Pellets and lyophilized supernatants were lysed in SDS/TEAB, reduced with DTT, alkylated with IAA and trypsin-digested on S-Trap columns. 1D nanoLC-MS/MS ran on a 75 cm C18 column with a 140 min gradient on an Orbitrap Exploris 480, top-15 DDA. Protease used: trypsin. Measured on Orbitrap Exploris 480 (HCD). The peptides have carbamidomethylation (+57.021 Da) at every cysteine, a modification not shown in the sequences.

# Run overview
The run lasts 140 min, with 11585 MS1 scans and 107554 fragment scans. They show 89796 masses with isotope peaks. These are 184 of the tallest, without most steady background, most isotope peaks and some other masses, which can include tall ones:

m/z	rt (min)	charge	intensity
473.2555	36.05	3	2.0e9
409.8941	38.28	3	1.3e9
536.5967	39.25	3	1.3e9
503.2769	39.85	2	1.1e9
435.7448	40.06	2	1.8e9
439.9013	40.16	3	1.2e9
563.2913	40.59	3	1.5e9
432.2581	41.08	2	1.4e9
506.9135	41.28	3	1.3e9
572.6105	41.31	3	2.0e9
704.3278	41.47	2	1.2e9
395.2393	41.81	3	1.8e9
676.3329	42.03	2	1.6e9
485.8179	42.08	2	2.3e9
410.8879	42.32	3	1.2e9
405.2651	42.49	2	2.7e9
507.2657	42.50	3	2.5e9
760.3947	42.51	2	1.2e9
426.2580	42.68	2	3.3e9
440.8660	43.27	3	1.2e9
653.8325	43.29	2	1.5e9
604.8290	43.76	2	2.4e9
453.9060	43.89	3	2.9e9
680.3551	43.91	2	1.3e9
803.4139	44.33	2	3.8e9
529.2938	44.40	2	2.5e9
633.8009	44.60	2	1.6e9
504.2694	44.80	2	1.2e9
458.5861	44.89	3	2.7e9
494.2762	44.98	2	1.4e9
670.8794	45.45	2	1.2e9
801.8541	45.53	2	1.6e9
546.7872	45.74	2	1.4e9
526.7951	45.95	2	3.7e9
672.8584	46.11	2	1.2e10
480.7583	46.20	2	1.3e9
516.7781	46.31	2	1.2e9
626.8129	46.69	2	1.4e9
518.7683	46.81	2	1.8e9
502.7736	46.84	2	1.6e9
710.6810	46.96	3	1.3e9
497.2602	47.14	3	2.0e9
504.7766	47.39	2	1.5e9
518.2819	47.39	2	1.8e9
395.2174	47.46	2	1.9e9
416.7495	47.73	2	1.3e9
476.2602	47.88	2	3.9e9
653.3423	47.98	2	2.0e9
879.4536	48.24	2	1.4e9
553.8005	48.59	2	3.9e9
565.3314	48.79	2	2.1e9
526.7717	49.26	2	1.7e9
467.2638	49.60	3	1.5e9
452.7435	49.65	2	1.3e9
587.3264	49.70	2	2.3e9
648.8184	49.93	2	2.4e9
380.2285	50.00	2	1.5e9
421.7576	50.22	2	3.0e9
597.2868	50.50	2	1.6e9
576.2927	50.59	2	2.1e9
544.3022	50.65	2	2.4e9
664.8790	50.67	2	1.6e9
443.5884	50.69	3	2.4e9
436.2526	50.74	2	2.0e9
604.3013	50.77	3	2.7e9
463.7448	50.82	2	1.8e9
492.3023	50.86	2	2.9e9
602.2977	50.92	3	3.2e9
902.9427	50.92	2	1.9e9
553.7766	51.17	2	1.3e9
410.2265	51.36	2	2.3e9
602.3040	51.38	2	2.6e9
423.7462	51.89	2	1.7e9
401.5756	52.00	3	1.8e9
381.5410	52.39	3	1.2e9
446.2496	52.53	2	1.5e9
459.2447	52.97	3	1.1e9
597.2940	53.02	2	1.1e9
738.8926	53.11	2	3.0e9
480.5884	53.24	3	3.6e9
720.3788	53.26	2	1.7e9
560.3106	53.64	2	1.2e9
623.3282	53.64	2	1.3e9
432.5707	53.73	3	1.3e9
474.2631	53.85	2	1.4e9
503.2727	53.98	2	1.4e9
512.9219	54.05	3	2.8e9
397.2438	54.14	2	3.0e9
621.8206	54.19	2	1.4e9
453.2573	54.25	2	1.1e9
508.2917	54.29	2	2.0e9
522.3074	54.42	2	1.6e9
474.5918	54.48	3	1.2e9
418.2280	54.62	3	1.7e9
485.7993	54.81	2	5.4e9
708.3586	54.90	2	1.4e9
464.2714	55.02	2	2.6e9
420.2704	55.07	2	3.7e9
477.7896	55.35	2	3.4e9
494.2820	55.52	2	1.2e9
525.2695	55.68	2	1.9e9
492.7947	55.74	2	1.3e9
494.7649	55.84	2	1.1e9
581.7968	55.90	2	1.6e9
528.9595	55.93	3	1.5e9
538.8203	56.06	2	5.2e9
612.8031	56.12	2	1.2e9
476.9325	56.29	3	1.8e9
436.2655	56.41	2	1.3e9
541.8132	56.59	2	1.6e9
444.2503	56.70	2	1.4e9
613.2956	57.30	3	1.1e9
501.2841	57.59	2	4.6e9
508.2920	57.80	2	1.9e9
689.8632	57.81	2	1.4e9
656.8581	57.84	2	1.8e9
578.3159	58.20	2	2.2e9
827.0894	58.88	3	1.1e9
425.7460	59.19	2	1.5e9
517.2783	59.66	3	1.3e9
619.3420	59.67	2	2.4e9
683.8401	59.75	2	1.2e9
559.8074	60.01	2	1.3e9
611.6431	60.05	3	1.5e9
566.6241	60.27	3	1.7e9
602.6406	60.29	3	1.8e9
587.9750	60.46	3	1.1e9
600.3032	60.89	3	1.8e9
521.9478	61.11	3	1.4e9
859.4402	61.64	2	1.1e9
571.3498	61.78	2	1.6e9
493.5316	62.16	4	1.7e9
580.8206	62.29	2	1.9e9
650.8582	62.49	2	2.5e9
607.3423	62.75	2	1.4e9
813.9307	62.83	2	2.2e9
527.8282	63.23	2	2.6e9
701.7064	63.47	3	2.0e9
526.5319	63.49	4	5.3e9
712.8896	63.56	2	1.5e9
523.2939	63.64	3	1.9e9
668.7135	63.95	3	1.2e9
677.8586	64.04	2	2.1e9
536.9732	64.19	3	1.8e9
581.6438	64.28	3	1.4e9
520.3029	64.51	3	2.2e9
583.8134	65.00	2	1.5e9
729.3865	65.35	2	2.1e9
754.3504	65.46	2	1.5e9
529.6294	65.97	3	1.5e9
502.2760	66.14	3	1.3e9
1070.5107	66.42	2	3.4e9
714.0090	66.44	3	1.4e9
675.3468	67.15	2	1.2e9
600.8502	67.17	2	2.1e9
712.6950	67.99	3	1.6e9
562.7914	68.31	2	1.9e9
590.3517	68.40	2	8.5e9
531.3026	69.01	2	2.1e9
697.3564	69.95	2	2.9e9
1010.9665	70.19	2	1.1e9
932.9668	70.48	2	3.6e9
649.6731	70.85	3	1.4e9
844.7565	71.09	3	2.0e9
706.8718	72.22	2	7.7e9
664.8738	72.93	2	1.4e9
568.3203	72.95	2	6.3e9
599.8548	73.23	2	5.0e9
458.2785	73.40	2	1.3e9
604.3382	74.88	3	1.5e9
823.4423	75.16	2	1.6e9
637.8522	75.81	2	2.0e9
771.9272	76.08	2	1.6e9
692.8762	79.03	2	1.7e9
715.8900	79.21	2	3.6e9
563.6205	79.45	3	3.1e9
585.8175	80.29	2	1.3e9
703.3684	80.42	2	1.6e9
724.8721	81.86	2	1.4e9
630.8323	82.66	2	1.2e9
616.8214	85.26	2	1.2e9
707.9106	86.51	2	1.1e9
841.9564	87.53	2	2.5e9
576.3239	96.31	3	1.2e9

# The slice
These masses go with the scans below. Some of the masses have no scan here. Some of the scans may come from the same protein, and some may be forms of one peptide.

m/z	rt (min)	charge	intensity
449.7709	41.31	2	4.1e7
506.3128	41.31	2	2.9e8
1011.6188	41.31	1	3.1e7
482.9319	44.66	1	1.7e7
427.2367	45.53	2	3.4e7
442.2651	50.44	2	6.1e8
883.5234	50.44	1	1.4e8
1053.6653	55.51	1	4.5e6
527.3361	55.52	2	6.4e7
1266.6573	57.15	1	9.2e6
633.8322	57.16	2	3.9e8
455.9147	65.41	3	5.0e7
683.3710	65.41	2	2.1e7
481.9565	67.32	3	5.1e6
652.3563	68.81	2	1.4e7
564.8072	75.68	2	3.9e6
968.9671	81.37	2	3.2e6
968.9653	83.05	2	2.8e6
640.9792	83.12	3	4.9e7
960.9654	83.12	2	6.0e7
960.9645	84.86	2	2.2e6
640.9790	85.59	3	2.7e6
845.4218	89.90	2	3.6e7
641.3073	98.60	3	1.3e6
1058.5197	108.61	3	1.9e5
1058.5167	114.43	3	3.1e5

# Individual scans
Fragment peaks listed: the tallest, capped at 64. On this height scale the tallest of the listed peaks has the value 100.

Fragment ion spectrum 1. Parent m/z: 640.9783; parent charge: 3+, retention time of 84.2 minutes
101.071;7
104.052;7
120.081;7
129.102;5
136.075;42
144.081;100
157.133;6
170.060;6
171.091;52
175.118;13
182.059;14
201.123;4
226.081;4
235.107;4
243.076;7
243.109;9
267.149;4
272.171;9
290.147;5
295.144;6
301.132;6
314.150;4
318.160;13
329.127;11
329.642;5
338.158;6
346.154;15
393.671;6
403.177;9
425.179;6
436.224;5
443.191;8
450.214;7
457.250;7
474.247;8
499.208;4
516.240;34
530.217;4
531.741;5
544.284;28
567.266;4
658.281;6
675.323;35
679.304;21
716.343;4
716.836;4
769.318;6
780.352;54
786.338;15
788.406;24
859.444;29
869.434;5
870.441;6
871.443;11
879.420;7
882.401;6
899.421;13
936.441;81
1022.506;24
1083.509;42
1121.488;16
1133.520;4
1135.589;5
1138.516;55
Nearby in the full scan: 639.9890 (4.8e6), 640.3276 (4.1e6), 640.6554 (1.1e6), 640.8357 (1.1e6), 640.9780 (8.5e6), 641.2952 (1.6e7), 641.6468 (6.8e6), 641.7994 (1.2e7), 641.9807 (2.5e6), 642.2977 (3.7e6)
Peak identities: y1 (175.118), y2 (272.171), y4 (457.250), y5 (544.284), y6 (675.323), y7 (788.406), y8 (859.444), y9 (1022.506), y10 (1135.589), b2 (243.109), b5 (530.217), b6 (658.281), b7 (786.338), b8 (899.421), b10 (1133.520), b2-NH3 (226.081), b8-NH3 (882.401), imm(Q) (101.071), imm(M) (104.052), imm(Y) (136.075)
Sequence: NQTADQQLYALMSNAPR
ID confidence: very strong

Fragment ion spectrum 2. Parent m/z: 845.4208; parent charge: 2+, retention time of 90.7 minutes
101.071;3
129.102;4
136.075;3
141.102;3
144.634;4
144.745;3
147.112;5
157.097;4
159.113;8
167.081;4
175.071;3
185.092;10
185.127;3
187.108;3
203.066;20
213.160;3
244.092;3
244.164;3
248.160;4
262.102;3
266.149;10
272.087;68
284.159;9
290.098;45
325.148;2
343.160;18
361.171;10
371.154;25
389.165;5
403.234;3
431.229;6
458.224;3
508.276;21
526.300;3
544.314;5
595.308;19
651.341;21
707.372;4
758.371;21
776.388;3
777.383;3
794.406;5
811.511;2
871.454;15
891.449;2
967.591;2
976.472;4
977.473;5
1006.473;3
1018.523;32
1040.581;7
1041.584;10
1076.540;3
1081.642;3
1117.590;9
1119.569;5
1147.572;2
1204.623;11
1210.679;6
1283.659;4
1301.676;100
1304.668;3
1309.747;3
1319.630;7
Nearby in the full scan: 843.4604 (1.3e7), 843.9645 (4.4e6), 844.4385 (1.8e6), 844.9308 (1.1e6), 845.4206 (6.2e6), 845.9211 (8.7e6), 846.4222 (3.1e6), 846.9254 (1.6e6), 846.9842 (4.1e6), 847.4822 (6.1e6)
Peak identities: y1 (147.112), y2 (248.160), y4 (508.276), y5 (595.308), y6 (758.371), y7 (871.454), y8 (1018.523), y9 (1117.590), y10 (1204.623), y11 (1301.676), y11^2+ (651.341), b2 (203.066), b3 (290.098), b4 (389.165), y1-H2O (129.102), y11-H2O (1283.659), b3-H2O (272.087), b4-H2O (371.154), a2 (175.071), a3 (262.102), a4 (361.171), int(PS-CO) (157.097), int(SV-CO) (159.113), int(PS-H2O) (167.081), int(PS) (185.092), int(SV) (187.108), int(SVP-H2O) (266.149), int(SVP) (284.159), int(PSVF) (431.229), int(PSVFL) (544.314), int(PSVFLY) (707.372), imm(Y) (136.075)
Sequence: SDSVPSVFLYSPYTK
ID confidence: very strong

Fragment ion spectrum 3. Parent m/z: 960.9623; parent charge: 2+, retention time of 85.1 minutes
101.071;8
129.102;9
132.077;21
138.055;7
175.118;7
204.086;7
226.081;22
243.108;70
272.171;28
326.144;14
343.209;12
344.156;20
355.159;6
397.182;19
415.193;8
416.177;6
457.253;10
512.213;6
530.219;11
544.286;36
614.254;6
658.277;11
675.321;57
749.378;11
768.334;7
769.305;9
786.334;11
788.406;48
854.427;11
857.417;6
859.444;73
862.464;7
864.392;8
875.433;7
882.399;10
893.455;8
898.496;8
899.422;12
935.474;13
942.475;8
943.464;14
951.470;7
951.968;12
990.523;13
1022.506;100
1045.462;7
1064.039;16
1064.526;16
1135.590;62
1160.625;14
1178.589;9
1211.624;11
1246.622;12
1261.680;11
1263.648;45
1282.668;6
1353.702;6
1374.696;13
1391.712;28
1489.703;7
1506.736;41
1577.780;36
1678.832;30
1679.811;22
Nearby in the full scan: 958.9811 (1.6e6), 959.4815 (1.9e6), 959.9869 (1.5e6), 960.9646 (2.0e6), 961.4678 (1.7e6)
The same neutral mass as scan 1, in a different charge state. The peaks in common include scan 1's y2, y4, y5, y6, y7, y8, y9 and y10.
Peak identities: y1 (175.118), y2 (272.171), y3 (343.209), y4 (457.253), y5 (544.286), y6 (675.321), y7 (788.406), y8 (859.444), y9 (1022.506), y10 (1135.590), y11 (1263.648), y12 (1391.712), y13 (1506.736), y14 (1577.780), y15 (1678.832), b2 (243.108), b3 (344.156), b4 (415.193), b5 (530.219), b6 (658.277), b7 (786.334), b8 (899.422), y13-NH3 (1489.703), b2-NH3 (226.081), b3-H2O (326.144), b4-H2O (397.182), b5-H2O (512.213), b7-NH3 (769.305), b8-NH3 (882.399), b9-NH3 (1045.462), int(QTAD) (416.177), imm(Q) (101.071)
Sequence: NQTADQQLYALMSNAPR
ID confidence: very strong

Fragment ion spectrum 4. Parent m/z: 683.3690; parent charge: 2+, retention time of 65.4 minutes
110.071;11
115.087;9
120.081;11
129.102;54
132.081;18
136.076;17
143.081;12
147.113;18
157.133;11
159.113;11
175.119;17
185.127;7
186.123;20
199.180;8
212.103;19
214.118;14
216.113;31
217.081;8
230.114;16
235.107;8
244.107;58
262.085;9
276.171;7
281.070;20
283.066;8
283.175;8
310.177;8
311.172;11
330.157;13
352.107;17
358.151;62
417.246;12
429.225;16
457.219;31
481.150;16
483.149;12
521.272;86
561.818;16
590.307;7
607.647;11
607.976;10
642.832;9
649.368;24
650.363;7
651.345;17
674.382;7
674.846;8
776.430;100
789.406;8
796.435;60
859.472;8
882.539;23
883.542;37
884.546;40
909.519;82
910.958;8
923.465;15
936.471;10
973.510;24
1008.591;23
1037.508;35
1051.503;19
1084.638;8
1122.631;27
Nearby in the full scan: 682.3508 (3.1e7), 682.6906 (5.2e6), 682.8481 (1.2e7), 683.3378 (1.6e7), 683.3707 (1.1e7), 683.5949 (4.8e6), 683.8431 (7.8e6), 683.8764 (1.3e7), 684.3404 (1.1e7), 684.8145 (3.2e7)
Peak identities: y1 (147.113), y2 (310.177), y4 (521.272), y5 (649.368), y6 (796.435), y7 (909.519), y8 (1008.591), y9 (1122.631), y9^2+ (561.818), b2 (244.107), b3 (358.151), b4 (457.219), y1-H2O (129.102), a2 (216.113), a3 (330.157), a4 (429.225), int(NV-CO) (186.123), int(PN) (212.103), int(NV) (214.118), int(FK) (276.171), imm(F) (120.081), imm(Y) (136.076)
Sequence: GWNVIFKPNYK
ID confidence: very strong

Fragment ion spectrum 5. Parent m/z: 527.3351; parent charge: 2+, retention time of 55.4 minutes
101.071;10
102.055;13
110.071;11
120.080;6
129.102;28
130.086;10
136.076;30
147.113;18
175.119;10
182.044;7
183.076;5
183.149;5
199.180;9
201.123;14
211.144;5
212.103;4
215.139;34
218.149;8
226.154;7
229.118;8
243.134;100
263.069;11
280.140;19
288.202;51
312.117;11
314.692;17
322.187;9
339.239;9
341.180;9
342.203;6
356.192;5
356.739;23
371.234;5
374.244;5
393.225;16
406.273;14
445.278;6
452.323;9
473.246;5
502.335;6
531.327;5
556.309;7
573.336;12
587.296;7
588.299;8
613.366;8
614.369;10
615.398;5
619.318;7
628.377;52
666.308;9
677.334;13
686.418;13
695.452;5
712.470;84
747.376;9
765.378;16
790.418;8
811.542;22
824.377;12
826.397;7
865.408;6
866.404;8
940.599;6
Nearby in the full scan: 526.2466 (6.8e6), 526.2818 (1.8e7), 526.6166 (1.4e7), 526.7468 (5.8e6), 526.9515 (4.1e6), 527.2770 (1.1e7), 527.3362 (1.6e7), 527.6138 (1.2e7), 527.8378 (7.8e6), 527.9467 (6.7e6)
Peak identities: y1 (147.113), y3 (374.244), y4 (502.335), y6 (712.470), y6^2+ (356.739), y7 (811.542), y7^2+ (406.273), b2 (243.134), b3 (342.203), y1-H2O (129.102), y1-NH3 (130.086), y6-NH3 (695.452), b8-H2O^2+ (445.278), a2 (215.139), int(PLK) (339.239), int(PLKI) (452.323), imm(E) (102.055)
Sequence: LEVPLKINK
ID confidence: very strong
Another precursor seems to contribute: AAHLPEQM(ox)IQNIAK/3 at m/z 527.27, with y2 (218.149), b3 (280.140), b4 (393.225), y5 (573.336), b6 (619.318), y6 (686.418), b7 (747.376)

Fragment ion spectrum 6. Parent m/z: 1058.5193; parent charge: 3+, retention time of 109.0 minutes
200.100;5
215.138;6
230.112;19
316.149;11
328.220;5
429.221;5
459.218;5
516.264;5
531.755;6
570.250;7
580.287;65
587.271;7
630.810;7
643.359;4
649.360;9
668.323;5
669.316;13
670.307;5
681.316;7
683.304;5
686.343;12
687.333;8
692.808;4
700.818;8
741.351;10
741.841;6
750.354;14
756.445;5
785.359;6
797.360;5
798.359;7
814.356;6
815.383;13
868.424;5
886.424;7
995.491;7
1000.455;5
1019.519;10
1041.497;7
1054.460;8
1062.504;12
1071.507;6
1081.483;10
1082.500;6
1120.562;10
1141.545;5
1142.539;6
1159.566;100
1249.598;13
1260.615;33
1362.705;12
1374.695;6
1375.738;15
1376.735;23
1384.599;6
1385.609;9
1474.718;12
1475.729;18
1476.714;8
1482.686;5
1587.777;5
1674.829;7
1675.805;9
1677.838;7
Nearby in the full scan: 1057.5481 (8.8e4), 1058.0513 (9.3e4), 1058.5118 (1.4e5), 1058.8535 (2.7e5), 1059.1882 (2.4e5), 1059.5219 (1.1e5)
Peak identities: y6 (681.316), y10 (1062.504), y10^2+ (531.755), y11 (1159.566), y11^2+ (580.287), y12 (1260.615), y12^2+ (630.810), y14 (1474.718), y15 (1587.777), y16 (1674.829), b2 (200.100), b5 (459.218), b6 (587.271), b7 (686.343), b8 (815.383), b9 (886.424), b10 (1000.455), b11 (1071.507), y11-H2O (1141.545), y11-NH3 (1142.539), b6-NH3 (570.250), b7-H2O (668.323), b7-NH3 (669.316), b8-H2O (797.360), b8-NH3 (798.359), b9-H2O (868.424), b11-NH3 (1054.460), b15-NH3 (1482.686), int(SID) (316.149), y14 isotope (1475.729)
Sequence: QATSAQVEANASQNVSIDVTPPANVEAGNYK
ID confidence: very strong

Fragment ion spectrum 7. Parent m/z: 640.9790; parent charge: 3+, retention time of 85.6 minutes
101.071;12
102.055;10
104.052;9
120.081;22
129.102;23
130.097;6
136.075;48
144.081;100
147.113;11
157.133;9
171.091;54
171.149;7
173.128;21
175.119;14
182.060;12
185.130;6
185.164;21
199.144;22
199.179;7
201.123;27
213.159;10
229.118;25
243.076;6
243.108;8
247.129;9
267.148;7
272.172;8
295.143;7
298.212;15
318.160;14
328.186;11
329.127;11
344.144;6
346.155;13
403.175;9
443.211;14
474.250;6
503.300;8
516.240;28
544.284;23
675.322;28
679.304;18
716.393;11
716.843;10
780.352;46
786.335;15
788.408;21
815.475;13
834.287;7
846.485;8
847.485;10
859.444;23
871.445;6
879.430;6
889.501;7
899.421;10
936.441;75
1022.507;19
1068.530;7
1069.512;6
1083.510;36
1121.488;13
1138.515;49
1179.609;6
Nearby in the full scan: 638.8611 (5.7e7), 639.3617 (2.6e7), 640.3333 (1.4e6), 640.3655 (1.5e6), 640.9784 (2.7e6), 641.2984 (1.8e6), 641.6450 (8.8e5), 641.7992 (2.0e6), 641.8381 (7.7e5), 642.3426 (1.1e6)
The same precursor as scan 1. Shared peaks include scan 1's b8, y1, y2, y5, y6, y7, y8 and y9.
Peak identities: y1 (175.119), y2 (272.172), y5 (544.284), y6 (675.322), y7 (788.408), y8 (859.444), y9 (1022.507), b2 (243.108), b7 (786.335), b8 (899.421), imm(Q) (101.071), imm(M) (104.052), imm(Y) (136.075)
Sequence: NQTADQQLYALMSNAPR
ID confidence: very strong

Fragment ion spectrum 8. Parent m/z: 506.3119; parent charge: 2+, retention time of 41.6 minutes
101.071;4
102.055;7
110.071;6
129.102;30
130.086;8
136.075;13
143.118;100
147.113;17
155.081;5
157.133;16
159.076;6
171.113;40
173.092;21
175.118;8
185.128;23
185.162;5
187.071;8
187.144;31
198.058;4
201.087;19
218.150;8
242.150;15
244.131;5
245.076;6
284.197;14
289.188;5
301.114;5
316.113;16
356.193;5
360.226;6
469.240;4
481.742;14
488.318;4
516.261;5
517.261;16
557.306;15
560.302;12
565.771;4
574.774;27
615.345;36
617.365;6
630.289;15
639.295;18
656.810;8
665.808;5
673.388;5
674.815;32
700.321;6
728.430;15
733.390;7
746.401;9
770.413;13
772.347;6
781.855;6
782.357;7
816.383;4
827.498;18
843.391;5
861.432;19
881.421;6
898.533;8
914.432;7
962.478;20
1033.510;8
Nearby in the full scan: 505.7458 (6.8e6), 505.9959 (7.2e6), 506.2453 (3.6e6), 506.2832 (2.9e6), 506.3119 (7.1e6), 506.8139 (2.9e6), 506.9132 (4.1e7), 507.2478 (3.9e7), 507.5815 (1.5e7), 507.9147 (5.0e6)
Peak identities: y1 (147.113), y5 (615.345), y6 (728.430), y7 (827.498), y8 (898.533), b2 (185.128), b3 (284.197), y1-H2O (129.102), y1-NH3 (130.086), a2 (157.133), imm(E) (102.055)
Sequence: LAVLPNEKK
ID confidence: strong
Another precursor seems to contribute: GLAEDATDEEKAAAK/3 at m/z 506.91, with b2 (171.113), y2 (218.150), b3 (242.150), y3 (289.188), y4 (360.226), y5 (488.318), y6 (617.365), y7 (746.401), y8 (861.432), y9 (962.478), y10 (1033.510)

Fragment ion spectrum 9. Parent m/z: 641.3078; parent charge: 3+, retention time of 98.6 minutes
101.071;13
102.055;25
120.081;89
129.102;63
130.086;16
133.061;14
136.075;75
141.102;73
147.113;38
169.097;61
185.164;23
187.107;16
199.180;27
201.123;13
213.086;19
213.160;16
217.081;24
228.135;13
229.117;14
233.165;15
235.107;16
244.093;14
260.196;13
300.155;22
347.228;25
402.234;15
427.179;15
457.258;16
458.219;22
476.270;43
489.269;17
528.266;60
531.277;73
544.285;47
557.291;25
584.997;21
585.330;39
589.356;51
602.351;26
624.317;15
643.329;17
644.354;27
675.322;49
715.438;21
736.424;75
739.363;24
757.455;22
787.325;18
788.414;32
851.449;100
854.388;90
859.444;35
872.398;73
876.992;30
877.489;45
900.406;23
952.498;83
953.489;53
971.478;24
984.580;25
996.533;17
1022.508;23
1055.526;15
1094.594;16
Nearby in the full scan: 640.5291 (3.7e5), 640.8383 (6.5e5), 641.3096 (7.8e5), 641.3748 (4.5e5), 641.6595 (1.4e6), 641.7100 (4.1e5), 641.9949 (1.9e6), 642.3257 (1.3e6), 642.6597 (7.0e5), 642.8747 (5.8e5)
Against scan 7, the neutral mass is about 0.99 Da heavier. Recurring here: scan 7's y5, y6, y7, y8 and y9. Moved by the same mass: that scan's b2 to 244.093, b7 to 787.325, b8 to 900.406.
Peak identities: y4 (457.258), y5 (544.285), y6 (675.322), y7 (788.414), y8 (859.444), y9 (1022.508), b2 (244.093), b7 (787.325), b8 (900.406), imm(Q) (101.071), imm(Y) (136.075)
Sequence: N(deam)QTADQQLYALMSNAPR
ID confidence: moderate
Other contenders: NQ(deam)TADQQLYALMSNAPR (very weak)
Same sequence; the site is what is uncertain.

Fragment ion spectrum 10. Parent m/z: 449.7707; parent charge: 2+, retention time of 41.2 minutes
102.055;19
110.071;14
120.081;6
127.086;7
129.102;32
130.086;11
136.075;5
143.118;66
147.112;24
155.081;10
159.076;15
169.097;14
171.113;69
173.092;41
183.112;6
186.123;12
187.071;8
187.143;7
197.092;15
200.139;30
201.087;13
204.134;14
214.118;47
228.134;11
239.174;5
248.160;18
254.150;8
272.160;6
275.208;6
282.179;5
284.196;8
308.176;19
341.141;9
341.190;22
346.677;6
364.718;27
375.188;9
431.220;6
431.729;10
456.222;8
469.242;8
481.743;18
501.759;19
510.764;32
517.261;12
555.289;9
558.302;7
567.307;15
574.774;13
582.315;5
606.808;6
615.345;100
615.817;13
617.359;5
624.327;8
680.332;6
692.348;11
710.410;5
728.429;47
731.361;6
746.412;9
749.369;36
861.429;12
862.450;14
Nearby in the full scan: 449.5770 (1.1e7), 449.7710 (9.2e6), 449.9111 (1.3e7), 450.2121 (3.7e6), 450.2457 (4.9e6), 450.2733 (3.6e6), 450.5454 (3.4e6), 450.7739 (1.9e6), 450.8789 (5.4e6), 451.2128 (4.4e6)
Compared with scan 8, the neutral mass is about 113.08 Da lighter. The two peak together, so the shorter may have broken off the longer in the ion source. Shared peaks include that scan's y1, y5 and y6. Moved by the same mass: that scan's b3 to 171.113 (b2 here).
Peak identities: y1 (147.112), y2 (275.208), y5 (615.345), y5^2+ (308.176), y6 (728.429), y6^2+ (364.718), b2 (171.113), b3 (284.196), y1-H2O (129.102), y1-NH3 (130.086), a2 (143.118), int(PNEK) (469.242), imm(E) (102.055)
Sequence: AVLPNEKK
ID confidence: strong

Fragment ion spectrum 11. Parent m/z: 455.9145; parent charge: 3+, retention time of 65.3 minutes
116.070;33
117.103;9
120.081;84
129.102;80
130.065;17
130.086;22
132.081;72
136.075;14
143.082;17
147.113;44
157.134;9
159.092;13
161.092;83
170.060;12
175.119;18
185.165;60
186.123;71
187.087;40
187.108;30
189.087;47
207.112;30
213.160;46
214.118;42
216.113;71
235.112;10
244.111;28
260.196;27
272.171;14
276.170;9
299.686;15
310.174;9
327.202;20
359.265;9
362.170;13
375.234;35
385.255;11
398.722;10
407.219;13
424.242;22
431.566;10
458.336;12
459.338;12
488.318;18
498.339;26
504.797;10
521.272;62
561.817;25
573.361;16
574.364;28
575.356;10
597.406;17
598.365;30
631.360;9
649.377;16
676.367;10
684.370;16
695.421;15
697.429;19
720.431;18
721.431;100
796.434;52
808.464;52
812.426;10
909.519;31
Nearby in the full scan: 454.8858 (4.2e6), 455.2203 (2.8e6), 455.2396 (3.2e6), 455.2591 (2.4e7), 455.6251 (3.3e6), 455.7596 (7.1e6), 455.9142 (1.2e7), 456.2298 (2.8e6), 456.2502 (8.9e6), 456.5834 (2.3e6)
Same neutral mass as scan 4, in a different charge state and at about the same time. Recurring here: scan 4's b2, y1, y2, y4, y6, y7 and y9^2+.
Peak identities: y1 (147.113), y2 (310.174), y4 (521.272), y6 (796.434), y6^2+ (398.722), y7 (909.519), y8^2+ (504.797), y9^2+ (561.817), b2 (244.111), y1-H2O (129.102), y1-NH3 (130.086), a2 (216.113), int(NVI) (327.202), imm(F) (120.081), imm(Y) (136.075), imm(W) (159.092)
Sequence: GWNVIFKPNYK
ID confidence: very strong
Another precursor seems to contribute: TSFDVVLK/2 at m/z 454.76, with b2 (189.087), y2 (260.196), y3 (359.265), y4 (458.336), y5 (573.361), y6 (720.431)

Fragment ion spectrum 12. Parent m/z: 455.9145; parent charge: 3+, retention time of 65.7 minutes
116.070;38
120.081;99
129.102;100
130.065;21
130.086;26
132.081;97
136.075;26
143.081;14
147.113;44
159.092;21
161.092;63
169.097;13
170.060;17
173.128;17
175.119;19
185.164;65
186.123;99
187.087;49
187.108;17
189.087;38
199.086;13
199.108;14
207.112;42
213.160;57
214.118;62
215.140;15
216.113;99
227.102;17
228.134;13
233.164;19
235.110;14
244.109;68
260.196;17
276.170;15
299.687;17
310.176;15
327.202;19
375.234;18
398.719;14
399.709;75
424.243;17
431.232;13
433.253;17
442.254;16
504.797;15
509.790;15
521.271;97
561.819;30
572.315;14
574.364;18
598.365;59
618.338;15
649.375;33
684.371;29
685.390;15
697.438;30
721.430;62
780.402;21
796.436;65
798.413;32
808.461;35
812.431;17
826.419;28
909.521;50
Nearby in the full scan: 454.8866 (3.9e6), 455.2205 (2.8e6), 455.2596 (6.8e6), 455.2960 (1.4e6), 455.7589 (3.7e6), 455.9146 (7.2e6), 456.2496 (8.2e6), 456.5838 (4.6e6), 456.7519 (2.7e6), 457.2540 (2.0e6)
Same precursor as scan 11 and at about the same time. Recurring here: that scan's y1, y2, y4, y6, y6^2+, y7, y8^2+ and y9^2+.
Peak identities: y1 (147.113), y2 (310.176), y4 (521.271), y6 (796.436), y6^2+ (398.719), y7 (909.521), y8^2+ (504.797), y9^2+ (561.819), b2 (244.109), y1-H2O (129.102), y1-NH3 (130.086), a2 (216.113), int(NVI) (327.202), imm(F) (120.081), imm(Y) (136.075), imm(W) (159.092)
Sequence: GWNVIFKPNYK
ID confidence: very strong

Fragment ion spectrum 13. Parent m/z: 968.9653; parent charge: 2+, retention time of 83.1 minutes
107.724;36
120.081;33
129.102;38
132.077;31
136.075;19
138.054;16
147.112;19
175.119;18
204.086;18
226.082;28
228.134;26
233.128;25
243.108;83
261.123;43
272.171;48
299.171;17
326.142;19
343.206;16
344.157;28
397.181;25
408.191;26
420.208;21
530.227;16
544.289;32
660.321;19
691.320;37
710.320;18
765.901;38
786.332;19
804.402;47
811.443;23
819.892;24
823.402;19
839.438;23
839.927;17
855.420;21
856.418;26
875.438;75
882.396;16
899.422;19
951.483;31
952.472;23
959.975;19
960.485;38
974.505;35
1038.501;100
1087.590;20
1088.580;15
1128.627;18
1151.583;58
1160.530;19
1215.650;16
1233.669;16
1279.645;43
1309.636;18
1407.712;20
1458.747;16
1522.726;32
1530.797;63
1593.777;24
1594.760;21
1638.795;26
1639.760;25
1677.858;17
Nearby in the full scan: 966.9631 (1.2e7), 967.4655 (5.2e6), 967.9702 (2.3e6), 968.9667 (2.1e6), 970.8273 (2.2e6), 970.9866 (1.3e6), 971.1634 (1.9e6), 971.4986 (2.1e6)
Relative to scan 7, the neutral mass is about 16.00 Da heavier. Recurring here: that scan's b2, b7, b8, y1, y2 and y5. Moved by the same mass: that scan's y6 to 691.320, y7 to 804.402, y8 to 875.438, y9 to 1038.501.
Peak identities: y1 (175.119), y2 (272.171), y3 (343.206), y5 (544.289), y6 (691.320), y7 (804.402), y8 (875.438), y9 (1038.501), y10 (1151.583), y11 (1279.645), y12 (1407.712), y13 (1522.726), y14 (1593.777), b2 (243.108), b3 (344.157), b5 (530.227), b7 (786.332), b8 (899.422), y8-CH4SO (811.443), y9-CH4SO (974.505), y10-CH4SO (1087.590), y11-CH4SO (1215.650), b2-NH3 (226.082), b3-H2O (326.142), b4-H2O (397.181), b8-NH3 (882.396), imm(Y) (136.075)
Sequence: NQTADQQLYALM(ox)SNAPR
ID confidence: very strong

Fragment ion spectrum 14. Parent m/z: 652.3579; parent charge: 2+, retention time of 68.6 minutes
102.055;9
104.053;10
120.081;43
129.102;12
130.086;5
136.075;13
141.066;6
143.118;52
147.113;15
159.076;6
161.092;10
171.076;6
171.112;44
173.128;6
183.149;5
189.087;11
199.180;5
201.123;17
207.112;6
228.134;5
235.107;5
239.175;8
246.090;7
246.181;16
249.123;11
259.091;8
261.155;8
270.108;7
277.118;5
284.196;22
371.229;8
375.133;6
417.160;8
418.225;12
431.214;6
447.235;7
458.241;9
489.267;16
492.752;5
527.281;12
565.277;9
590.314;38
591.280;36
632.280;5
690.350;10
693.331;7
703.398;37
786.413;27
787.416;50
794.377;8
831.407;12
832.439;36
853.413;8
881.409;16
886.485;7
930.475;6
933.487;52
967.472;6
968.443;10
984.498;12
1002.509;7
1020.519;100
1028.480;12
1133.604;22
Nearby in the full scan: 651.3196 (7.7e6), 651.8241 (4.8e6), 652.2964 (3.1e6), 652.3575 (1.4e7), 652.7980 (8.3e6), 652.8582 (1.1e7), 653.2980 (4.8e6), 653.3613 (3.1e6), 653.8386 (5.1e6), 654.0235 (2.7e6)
Peak identities: y1 (147.113), y2 (246.181), y4 (418.225), y5 (489.267), y6 (590.314), y7 (703.398), y8 (832.439), y9 (933.487), y10 (1020.519), y11 (1133.604), b2 (171.112), b3 (284.196), b4 (371.229), b9 (886.485), y1-H2O (129.102), y1-NH3 (130.086), y9-H2O^2+ (458.241), y10-H2O (1002.509), a2 (143.118), int(ST-CO) (161.092), int(ST-H2O) (171.076), int(LS-CO) (173.128), int(ST) (189.087), int(LS) (201.123), int(LSTE) (431.214), imm(E) (102.055)
Sequence: GLLSTEITAGDVK
ID confidence: very strong
Another precursor seems to contribute: GTEEVPLEWGGK/2 at m/z 651.32, with b2 (159.076), y3 (261.155), b4 (417.160), y4 (447.235), y7 (786.413)

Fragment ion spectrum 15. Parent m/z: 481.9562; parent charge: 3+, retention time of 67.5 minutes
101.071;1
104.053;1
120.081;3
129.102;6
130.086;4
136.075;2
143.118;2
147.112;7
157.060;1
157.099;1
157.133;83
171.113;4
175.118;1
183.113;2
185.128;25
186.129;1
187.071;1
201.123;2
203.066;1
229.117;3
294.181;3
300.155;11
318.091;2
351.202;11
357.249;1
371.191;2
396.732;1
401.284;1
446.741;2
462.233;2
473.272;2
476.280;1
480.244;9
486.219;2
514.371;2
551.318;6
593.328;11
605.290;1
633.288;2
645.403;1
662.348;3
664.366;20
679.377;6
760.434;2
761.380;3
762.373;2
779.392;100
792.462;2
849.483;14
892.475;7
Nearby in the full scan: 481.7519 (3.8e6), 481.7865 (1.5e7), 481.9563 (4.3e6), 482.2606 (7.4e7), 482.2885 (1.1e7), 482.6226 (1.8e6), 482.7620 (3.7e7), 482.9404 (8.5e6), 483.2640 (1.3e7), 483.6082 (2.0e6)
Peak identities: y1 (147.112), y3 (357.249), y1-H2O (129.102), y1-NH3 (130.086), parent-NH3^3+ (476.280), imm(F) (120.081)
Sequence: KDFNLKLEVPLK
ID confidence: weak
Another precursor seems to contribute: ALDALEGFK/2 at m/z 482.26, with b2 (185.128), y2 (294.181), b3 (300.155), y3 (351.202), b4 (371.191), y4 (480.244), y5 (593.328), y6 (664.366), y7 (779.392), y8 (892.475)

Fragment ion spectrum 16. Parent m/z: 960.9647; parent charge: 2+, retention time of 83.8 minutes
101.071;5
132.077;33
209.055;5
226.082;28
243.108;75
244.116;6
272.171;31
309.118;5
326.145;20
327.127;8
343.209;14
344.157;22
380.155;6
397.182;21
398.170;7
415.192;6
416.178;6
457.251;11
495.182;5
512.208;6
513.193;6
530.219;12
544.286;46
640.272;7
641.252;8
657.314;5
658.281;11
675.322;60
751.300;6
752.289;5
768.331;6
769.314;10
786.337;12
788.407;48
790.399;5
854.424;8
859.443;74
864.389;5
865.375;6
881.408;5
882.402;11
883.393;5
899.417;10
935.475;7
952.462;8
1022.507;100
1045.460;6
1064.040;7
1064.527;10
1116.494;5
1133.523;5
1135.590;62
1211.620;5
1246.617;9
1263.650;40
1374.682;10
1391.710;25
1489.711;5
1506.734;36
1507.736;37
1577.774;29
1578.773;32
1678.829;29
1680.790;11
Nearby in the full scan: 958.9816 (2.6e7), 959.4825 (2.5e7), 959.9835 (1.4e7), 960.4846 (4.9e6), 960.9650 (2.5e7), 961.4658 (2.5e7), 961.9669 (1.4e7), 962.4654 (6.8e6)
The same neutral mass as scan 7, in a different charge state, but 2 min earlier. The peaks in common include scan 7's b7, b8, y2, y5, y6, y7, y8 and y9.
Peak identities: y2 (272.171), y3 (343.209), y4 (457.251), y5 (544.286), y6 (675.322), y7 (788.407), y8 (859.443), y9 (1022.507), y10 (1135.590), y11 (1263.650), y12 (1391.710), y13 (1506.734), y14 (1577.774), y15 (1678.829), b2 (243.108), b3 (344.157), b4 (415.192), b5 (530.219), b6 (658.281), b7 (786.337), b8 (899.417), b10 (1133.523), y6-H2O (657.314), y12-NH3 (1374.682), y13-NH3 (1489.711), b2-NH3 (226.082), b3-H2O (326.145), b3-NH3 (327.127), b4-H2O (397.182), b4-NH3 (398.170), b5-H2O (512.208), b5-NH3 (513.193), b6-H2O (640.272), b6-NH3 (641.252), b7-H2O (768.331), b7-NH3 (769.314), b8-H2O (881.408), b8-NH3 (882.402), b9-NH3 (1045.460), b10-NH3 (1116.494), int(QTAD) (416.178), imm(Q) (101.071), y13 isotope (1507.736), y14 isotope (1578.773)
Sequence: NQTADQQLYALMSNAPR
ID confidence: very strong

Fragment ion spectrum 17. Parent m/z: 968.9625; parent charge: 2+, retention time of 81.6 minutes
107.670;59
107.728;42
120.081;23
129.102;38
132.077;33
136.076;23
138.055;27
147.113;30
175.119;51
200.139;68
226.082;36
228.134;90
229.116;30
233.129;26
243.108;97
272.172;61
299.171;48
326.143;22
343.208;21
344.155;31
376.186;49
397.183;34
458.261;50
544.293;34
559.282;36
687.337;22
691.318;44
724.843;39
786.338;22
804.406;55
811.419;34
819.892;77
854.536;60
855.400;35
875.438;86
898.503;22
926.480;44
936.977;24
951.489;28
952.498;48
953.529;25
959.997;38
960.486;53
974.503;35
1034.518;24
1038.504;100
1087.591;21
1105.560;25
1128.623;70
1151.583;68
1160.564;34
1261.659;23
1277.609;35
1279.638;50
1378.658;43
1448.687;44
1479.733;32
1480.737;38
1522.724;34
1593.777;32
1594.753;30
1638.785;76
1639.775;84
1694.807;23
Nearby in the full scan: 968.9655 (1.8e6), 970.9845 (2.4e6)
The same precursor as scan 13, but 2 min earlier. The peaks in common include scan 13's y6, y7, y8, y9, y10, y11, y13 and y14.
Peak identities: y1 (175.119), y2 (272.172), y3 (343.208), y6 (691.318), y7 (804.406), y8 (875.438), y9 (1038.504), y10 (1151.583), y11 (1279.638), y13 (1522.724), y14 (1593.777), y15 (1694.807), b2 (243.108), b3 (344.155), b7 (786.338), y9-CH4SO (974.503), y10-CH4SO (1087.591), b2-NH3 (226.082), b3-H2O (326.143), b4-H2O (397.183), imm(Y) (136.076)
Sequence: NQTADQQLYALM(ox)SNAPR
ID confidence: very strong

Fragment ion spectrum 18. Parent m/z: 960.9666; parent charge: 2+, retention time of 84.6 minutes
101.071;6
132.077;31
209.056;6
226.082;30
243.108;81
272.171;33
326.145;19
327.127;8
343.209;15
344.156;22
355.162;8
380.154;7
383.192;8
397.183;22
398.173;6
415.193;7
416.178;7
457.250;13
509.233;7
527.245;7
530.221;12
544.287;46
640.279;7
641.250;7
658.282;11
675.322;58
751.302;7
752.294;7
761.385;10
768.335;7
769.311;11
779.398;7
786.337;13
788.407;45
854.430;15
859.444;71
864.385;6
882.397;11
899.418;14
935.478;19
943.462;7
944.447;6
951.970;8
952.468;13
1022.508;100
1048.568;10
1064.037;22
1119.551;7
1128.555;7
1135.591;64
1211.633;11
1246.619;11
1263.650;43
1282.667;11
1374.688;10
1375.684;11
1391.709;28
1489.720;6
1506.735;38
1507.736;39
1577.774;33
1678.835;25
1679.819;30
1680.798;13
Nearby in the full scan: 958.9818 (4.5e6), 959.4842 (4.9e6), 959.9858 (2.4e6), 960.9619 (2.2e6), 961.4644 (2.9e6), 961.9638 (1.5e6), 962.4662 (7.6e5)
Same neutral mass as scan 7, at another charge. Shared peaks include that scan's b7, b8, y2, y5, y6, y7, y8 and y9.
Peak identities: y2 (272.171), y3 (343.209), y4 (457.250), y5 (544.287), y6 (675.322), y7 (788.407), y8 (859.444), y9 (1022.508), y10 (1135.591), y11 (1263.650), y12 (1391.709), y13 (1506.735), y14 (1577.774), y15 (1678.835), b2 (243.108), b3 (344.156), b4 (415.193), b5 (530.221), b6 (658.282), b7 (786.337), b8 (899.418), y12-NH3 (1374.688), y13-NH3 (1489.720), b2-NH3 (226.082), b3-H2O (326.145), b3-NH3 (327.127), b4-H2O (397.183), b6-NH3 (641.250), b7-NH3 (769.311), b8-NH3 (882.397), int(QTAD) (416.178), imm(Q) (101.071), y12-NH3 isotope (1375.684), y13 isotope (1507.736)
Sequence: NQTADQQLYALMSNAPR
ID confidence: very strong

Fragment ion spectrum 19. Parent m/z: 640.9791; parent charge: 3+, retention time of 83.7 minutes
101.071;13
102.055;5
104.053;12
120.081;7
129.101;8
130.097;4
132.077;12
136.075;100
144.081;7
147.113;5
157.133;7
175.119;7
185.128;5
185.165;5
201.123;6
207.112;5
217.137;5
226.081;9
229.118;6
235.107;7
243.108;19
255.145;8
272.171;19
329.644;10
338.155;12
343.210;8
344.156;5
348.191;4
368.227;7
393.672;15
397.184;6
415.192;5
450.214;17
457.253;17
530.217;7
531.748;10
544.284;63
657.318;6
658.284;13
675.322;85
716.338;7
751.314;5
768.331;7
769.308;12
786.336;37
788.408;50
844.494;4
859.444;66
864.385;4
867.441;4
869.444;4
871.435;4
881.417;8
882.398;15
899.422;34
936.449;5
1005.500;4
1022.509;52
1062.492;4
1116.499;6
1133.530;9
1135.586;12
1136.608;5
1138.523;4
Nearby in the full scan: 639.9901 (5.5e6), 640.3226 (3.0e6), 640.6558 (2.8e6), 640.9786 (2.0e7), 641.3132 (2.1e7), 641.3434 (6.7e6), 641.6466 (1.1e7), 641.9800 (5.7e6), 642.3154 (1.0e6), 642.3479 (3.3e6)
The same precursor as scan 7, but 2 min earlier. Shared peaks include scan 7's b8, y1, y2, y5, y6, y7, y8 and y9.
Peak identities: y1 (175.119), y2 (272.171), y3 (343.210), y4 (457.253), y5 (544.284), y6 (675.322), y7 (788.408), y8 (859.444), y9 (1022.509), y10 (1135.586), b2 (243.108), b3 (344.156), b4 (415.192), b5 (530.217), b6 (658.284), b7 (786.336), b8 (899.422), b9 (1062.492), b10 (1133.530), y2-NH3 (255.145), y6-H2O (657.318), b2-NH3 (226.081), b4-H2O (397.184), b7-H2O (768.331), b7-NH3 (769.308), b8-H2O (881.417), b8-NH3 (882.398), b10-NH3 (1116.499), int(AL-CO) (157.133), int(AL) (185.128), int(YA-CO) (207.112), int(YA) (235.107), int(LYA) (348.191), imm(Q) (101.071), imm(M) (104.053), imm(Y) (136.075)
Sequence: NQTADQQLYALMSNAPR
ID confidence: very strong

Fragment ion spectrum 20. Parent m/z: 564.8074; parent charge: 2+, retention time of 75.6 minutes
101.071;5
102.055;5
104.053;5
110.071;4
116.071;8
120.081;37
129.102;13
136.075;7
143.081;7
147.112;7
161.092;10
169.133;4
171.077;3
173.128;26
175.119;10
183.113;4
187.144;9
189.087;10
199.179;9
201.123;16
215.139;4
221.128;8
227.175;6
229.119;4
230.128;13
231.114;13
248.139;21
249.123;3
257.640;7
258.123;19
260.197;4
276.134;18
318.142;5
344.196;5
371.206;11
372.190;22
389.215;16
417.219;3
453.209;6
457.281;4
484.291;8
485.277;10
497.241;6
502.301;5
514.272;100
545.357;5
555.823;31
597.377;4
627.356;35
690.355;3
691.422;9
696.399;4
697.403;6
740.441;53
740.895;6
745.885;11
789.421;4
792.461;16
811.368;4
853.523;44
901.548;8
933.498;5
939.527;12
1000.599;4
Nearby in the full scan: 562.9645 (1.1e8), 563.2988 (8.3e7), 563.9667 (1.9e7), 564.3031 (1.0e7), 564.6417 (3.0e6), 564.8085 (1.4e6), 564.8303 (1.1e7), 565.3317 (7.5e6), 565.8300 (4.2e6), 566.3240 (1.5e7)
Peak identities: y1 (147.112), y2 (260.197), y7 (792.461), y8 (939.527), b2 (189.087), y1-H2O (129.102), b2-H2O (171.077), b3-H2O (318.142), a2 (161.092), imm(F) (120.081)
Sequence: STFTFNAVLK as its M+1 isotope
ID confidence: strong

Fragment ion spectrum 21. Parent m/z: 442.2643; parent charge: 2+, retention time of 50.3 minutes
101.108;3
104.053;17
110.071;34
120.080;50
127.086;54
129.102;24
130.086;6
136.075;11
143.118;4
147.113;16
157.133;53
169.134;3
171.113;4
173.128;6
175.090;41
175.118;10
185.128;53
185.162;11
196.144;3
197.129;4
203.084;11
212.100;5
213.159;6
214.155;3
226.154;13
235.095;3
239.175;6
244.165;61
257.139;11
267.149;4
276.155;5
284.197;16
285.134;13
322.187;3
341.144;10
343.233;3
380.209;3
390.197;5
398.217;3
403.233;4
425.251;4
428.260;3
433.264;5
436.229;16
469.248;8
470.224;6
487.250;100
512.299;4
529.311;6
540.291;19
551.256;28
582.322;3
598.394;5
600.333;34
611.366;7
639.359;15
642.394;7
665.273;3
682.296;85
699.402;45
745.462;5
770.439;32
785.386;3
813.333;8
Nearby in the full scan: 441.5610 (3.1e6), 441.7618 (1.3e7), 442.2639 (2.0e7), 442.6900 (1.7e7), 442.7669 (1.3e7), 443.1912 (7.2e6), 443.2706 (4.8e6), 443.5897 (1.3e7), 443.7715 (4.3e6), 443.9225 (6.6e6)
Compared with scan 8, this peptide measures about 128.10 Da lighter. The peaks in common include that scan's b2, b3 and y1. Shifted by that mass: scan 8's y5 to 487.250 (y4 here), y6 to 600.333 (y5 here), y7 to 699.402 (y6 here), y8 to 770.439 (y7 here).
Peak identities: y1 (147.113), y2 (276.155), y3 (390.197), y4 (487.250), y5 (600.333), y6 (699.402), y7 (770.439), b2 (185.128), b3 (284.197), y1-H2O (129.102), y1-NH3 (130.086), y4-NH3 (470.224), y5-H2O (582.322), a2 (157.133), parent-H2O^2+ (433.264), int(PNE) (341.144), imm(K) (101.108)
Sequence: LAVLPNEK
ID confidence: very strong
Another precursor seems to contribute: HFLAAVPK/2 at m/z 441.76, with y2 (244.165), b2 (285.134), y3 (343.233), b3 (398.217), b5 (540.291), y6 (598.394), b6 (639.359), y7 (745.462)

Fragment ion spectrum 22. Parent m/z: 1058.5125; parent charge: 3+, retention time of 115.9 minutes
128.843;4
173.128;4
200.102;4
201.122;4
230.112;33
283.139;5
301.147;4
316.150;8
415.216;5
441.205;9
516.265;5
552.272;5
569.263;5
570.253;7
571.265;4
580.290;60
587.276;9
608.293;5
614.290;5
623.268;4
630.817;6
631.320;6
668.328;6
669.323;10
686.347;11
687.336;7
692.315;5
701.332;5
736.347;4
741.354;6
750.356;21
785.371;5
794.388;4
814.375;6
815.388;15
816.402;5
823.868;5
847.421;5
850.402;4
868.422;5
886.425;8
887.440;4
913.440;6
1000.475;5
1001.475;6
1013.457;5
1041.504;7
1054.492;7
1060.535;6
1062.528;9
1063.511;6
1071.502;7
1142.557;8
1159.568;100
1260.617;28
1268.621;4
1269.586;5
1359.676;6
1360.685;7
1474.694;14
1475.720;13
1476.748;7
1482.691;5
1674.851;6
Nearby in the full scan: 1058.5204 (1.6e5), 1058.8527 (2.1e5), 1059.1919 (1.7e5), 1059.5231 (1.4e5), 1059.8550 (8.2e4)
Same precursor as scan 6, but 7 min later. Shared peaks include scan 6's b11, y10, y11, y11^2+, y12, y12^2+, y14 and y16.
Peak identities: y5 (552.272), y10 (1062.528), y11 (1159.568), y11^2+ (580.290), y12 (1260.617), y12^2+ (630.817), y13 (1359.676), y14 (1474.694), y16 (1674.851), y17^2+ (887.440), b2 (200.102), b3 (301.147), b6 (587.276), b7 (686.347), b8 (815.388), b9 (886.425), b10 (1000.475), b11 (1071.502), y11-NH3 (1142.557), b3-H2O (283.139), b5-H2O (441.205), b6-H2O (569.263), b6-NH3 (570.253), b7-H2O (668.328), b7-NH3 (669.323), b9-H2O (868.422), b11-NH3 (1054.492), b13-NH3 (1269.586), b15-NH3 (1482.691), int(SI-CO) (173.128), int(SI) (201.122), int(SID) (316.150), int(VSID) (415.216), y12^2+ isotope (631.320), y13 isotope (1360.685)
Sequence: QATSAQVEANASQNVSIDVTPPANVEAGNYK
ID confidence: very strong

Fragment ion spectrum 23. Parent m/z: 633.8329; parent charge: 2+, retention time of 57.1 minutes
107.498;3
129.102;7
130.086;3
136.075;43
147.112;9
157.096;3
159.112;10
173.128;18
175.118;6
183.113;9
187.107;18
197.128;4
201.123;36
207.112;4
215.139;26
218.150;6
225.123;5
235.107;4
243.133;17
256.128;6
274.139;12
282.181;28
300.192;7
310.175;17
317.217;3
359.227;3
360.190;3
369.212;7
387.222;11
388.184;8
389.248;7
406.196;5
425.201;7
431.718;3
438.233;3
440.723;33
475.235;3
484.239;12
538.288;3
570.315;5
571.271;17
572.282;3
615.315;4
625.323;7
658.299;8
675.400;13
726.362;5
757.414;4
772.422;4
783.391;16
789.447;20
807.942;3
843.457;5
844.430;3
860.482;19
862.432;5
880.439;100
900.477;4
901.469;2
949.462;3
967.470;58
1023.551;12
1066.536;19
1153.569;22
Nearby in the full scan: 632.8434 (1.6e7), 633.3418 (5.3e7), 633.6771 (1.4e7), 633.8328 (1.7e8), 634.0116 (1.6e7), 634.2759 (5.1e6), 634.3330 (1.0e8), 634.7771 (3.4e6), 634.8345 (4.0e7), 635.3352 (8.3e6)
Peak identities: y1 (147.112), y2 (310.175), y3 (425.201), y4 (538.288), y5 (625.323), y6 (726.362), y7 (783.391), y8 (880.439), y8^2+ (440.723), y9 (967.470), y9^2+ (484.239), y10 (1066.536), y11 (1153.569), b2 (201.123), b3 (300.192), b4 (387.222), y1-H2O (129.102), y1-NH3 (130.086), y8-H2O (862.432), y8-H2O^2+ (431.718), y9-H2O (949.462), y9-H2O^2+ (475.235), b2-H2O (183.113), b3-H2O (282.181), b4-H2O (369.212), a2 (173.128), a4 (359.227), int(SV-CO) (159.112), int(SV) (187.107), int(PGT) (256.128), int(SVS) (274.139), int(PGTSID) (571.271), imm(Y) (136.075)
Sequence: ISVSPGTSIDYK
ID confidence: very strong

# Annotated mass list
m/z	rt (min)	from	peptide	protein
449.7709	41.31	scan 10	AVLPNEKK	Alpha-galactosidase NEW3 domain-containing protein (A0A3E4L158)
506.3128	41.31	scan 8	LAVLPNEKK	Alpha-galactosidase NEW3 domain-containing protein (A0A3E4L158)
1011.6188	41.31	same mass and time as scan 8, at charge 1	LAVLPNEKK	Alpha-galactosidase NEW3 domain-containing protein (A0A3E4L158)
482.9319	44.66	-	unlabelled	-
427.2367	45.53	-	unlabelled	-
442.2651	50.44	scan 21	LAVLPNEK	Alpha-galactosidase NEW3 domain-containing protein (A0A3E4L158)
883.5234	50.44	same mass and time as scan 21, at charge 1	LAVLPNEK	Alpha-galactosidase NEW3 domain-containing protein (A0A3E4L158)
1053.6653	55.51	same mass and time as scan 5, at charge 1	LEVPLKINK	Alpha-galactosidase NEW3 domain-containing protein (A0A3E4L158)
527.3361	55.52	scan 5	LEVPLKINK	Alpha-galactosidase NEW3 domain-containing protein (A0A3E4L158)
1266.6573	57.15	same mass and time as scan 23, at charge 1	ISVSPGTSIDYK	Alpha-galactosidase NEW3 domain-containing protein (A0A3E4L158)
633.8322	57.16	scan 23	ISVSPGTSIDYK	Alpha-galactosidase NEW3 domain-containing protein (A0A3E4L158)
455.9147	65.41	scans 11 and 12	GWNVIFKPNYK	Alpha-galactosidase NEW3 domain-containing protein (A0A3E4L158)
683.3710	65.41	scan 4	GWNVIFKPNYK	Alpha-galactosidase NEW3 domain-containing protein (A0A3E4L158)
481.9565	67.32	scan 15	KDFNLKLEVPLK (uncertain)	Alpha-galactosidase NEW3 domain-containing protein (A0A3E4L158), if the peptide is right
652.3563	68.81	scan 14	GLLSTEITAGDVK	Alpha-galactosidase NEW3 domain-containing protein (A0A3E4L158)
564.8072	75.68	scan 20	STFTFNAVLK as its M+1 isotope	Alpha-galactosidase NEW3 domain-containing protein (A0A3E4L158)
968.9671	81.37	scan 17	NQTADQQLYALM(ox)SNAPR	Alpha-galactosidase NEW3 domain-containing protein (A0A3E4L158)
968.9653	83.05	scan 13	NQTADQQLYALM(ox)SNAPR	Alpha-galactosidase NEW3 domain-containing protein (A0A3E4L158)
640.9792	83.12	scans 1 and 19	NQTADQQLYALMSNAPR	Alpha-galactosidase NEW3 domain-containing protein (A0A3E4L158)
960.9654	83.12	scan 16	NQTADQQLYALMSNAPR	Alpha-galactosidase NEW3 domain-containing protein (A0A3E4L158)
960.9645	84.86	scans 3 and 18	NQTADQQLYALMSNAPR	Alpha-galactosidase NEW3 domain-containing protein (A0A3E4L158)
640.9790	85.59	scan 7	NQTADQQLYALMSNAPR	Alpha-galactosidase NEW3 domain-containing protein (A0A3E4L158)
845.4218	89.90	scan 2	SDSVPSVFLYSPYTK	Alpha-galactosidase NEW3 domain-containing protein (A0A3E4L158)
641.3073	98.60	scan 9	N(deam)QTADQQLYALMSNAPR (site uncertain)	Alpha-galactosidase NEW3 domain-containing protein (A0A3E4L158)
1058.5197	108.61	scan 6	QATSAQVEANASQNVSIDVTPPANVEAGNYK	Alpha-galactosidase NEW3 domain-containing protein (A0A3E4L158)
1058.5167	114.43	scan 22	QATSAQVEANASQNVSIDVTPPANVEAGNYK	Alpha-galactosidase NEW3 domain-containing protein (A0A3E4L158)

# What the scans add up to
- Scans 1, 2, 3, 4, 5, 6, 7, 8, 9, 10, 11, 12, 13, 14, 16, 17, 18, 19, 20, 21, 22 and 23: 11 peptides of Alpha-galactosidase NEW3 domain-containing protein (DWX27_05230, A0A3E4L158, Bacteroides intestinalis). These scans cover residues 26-52, 90-98, 104-112, 155-223 and 256-268 of its 382 residues. Scan 15 may belong here too.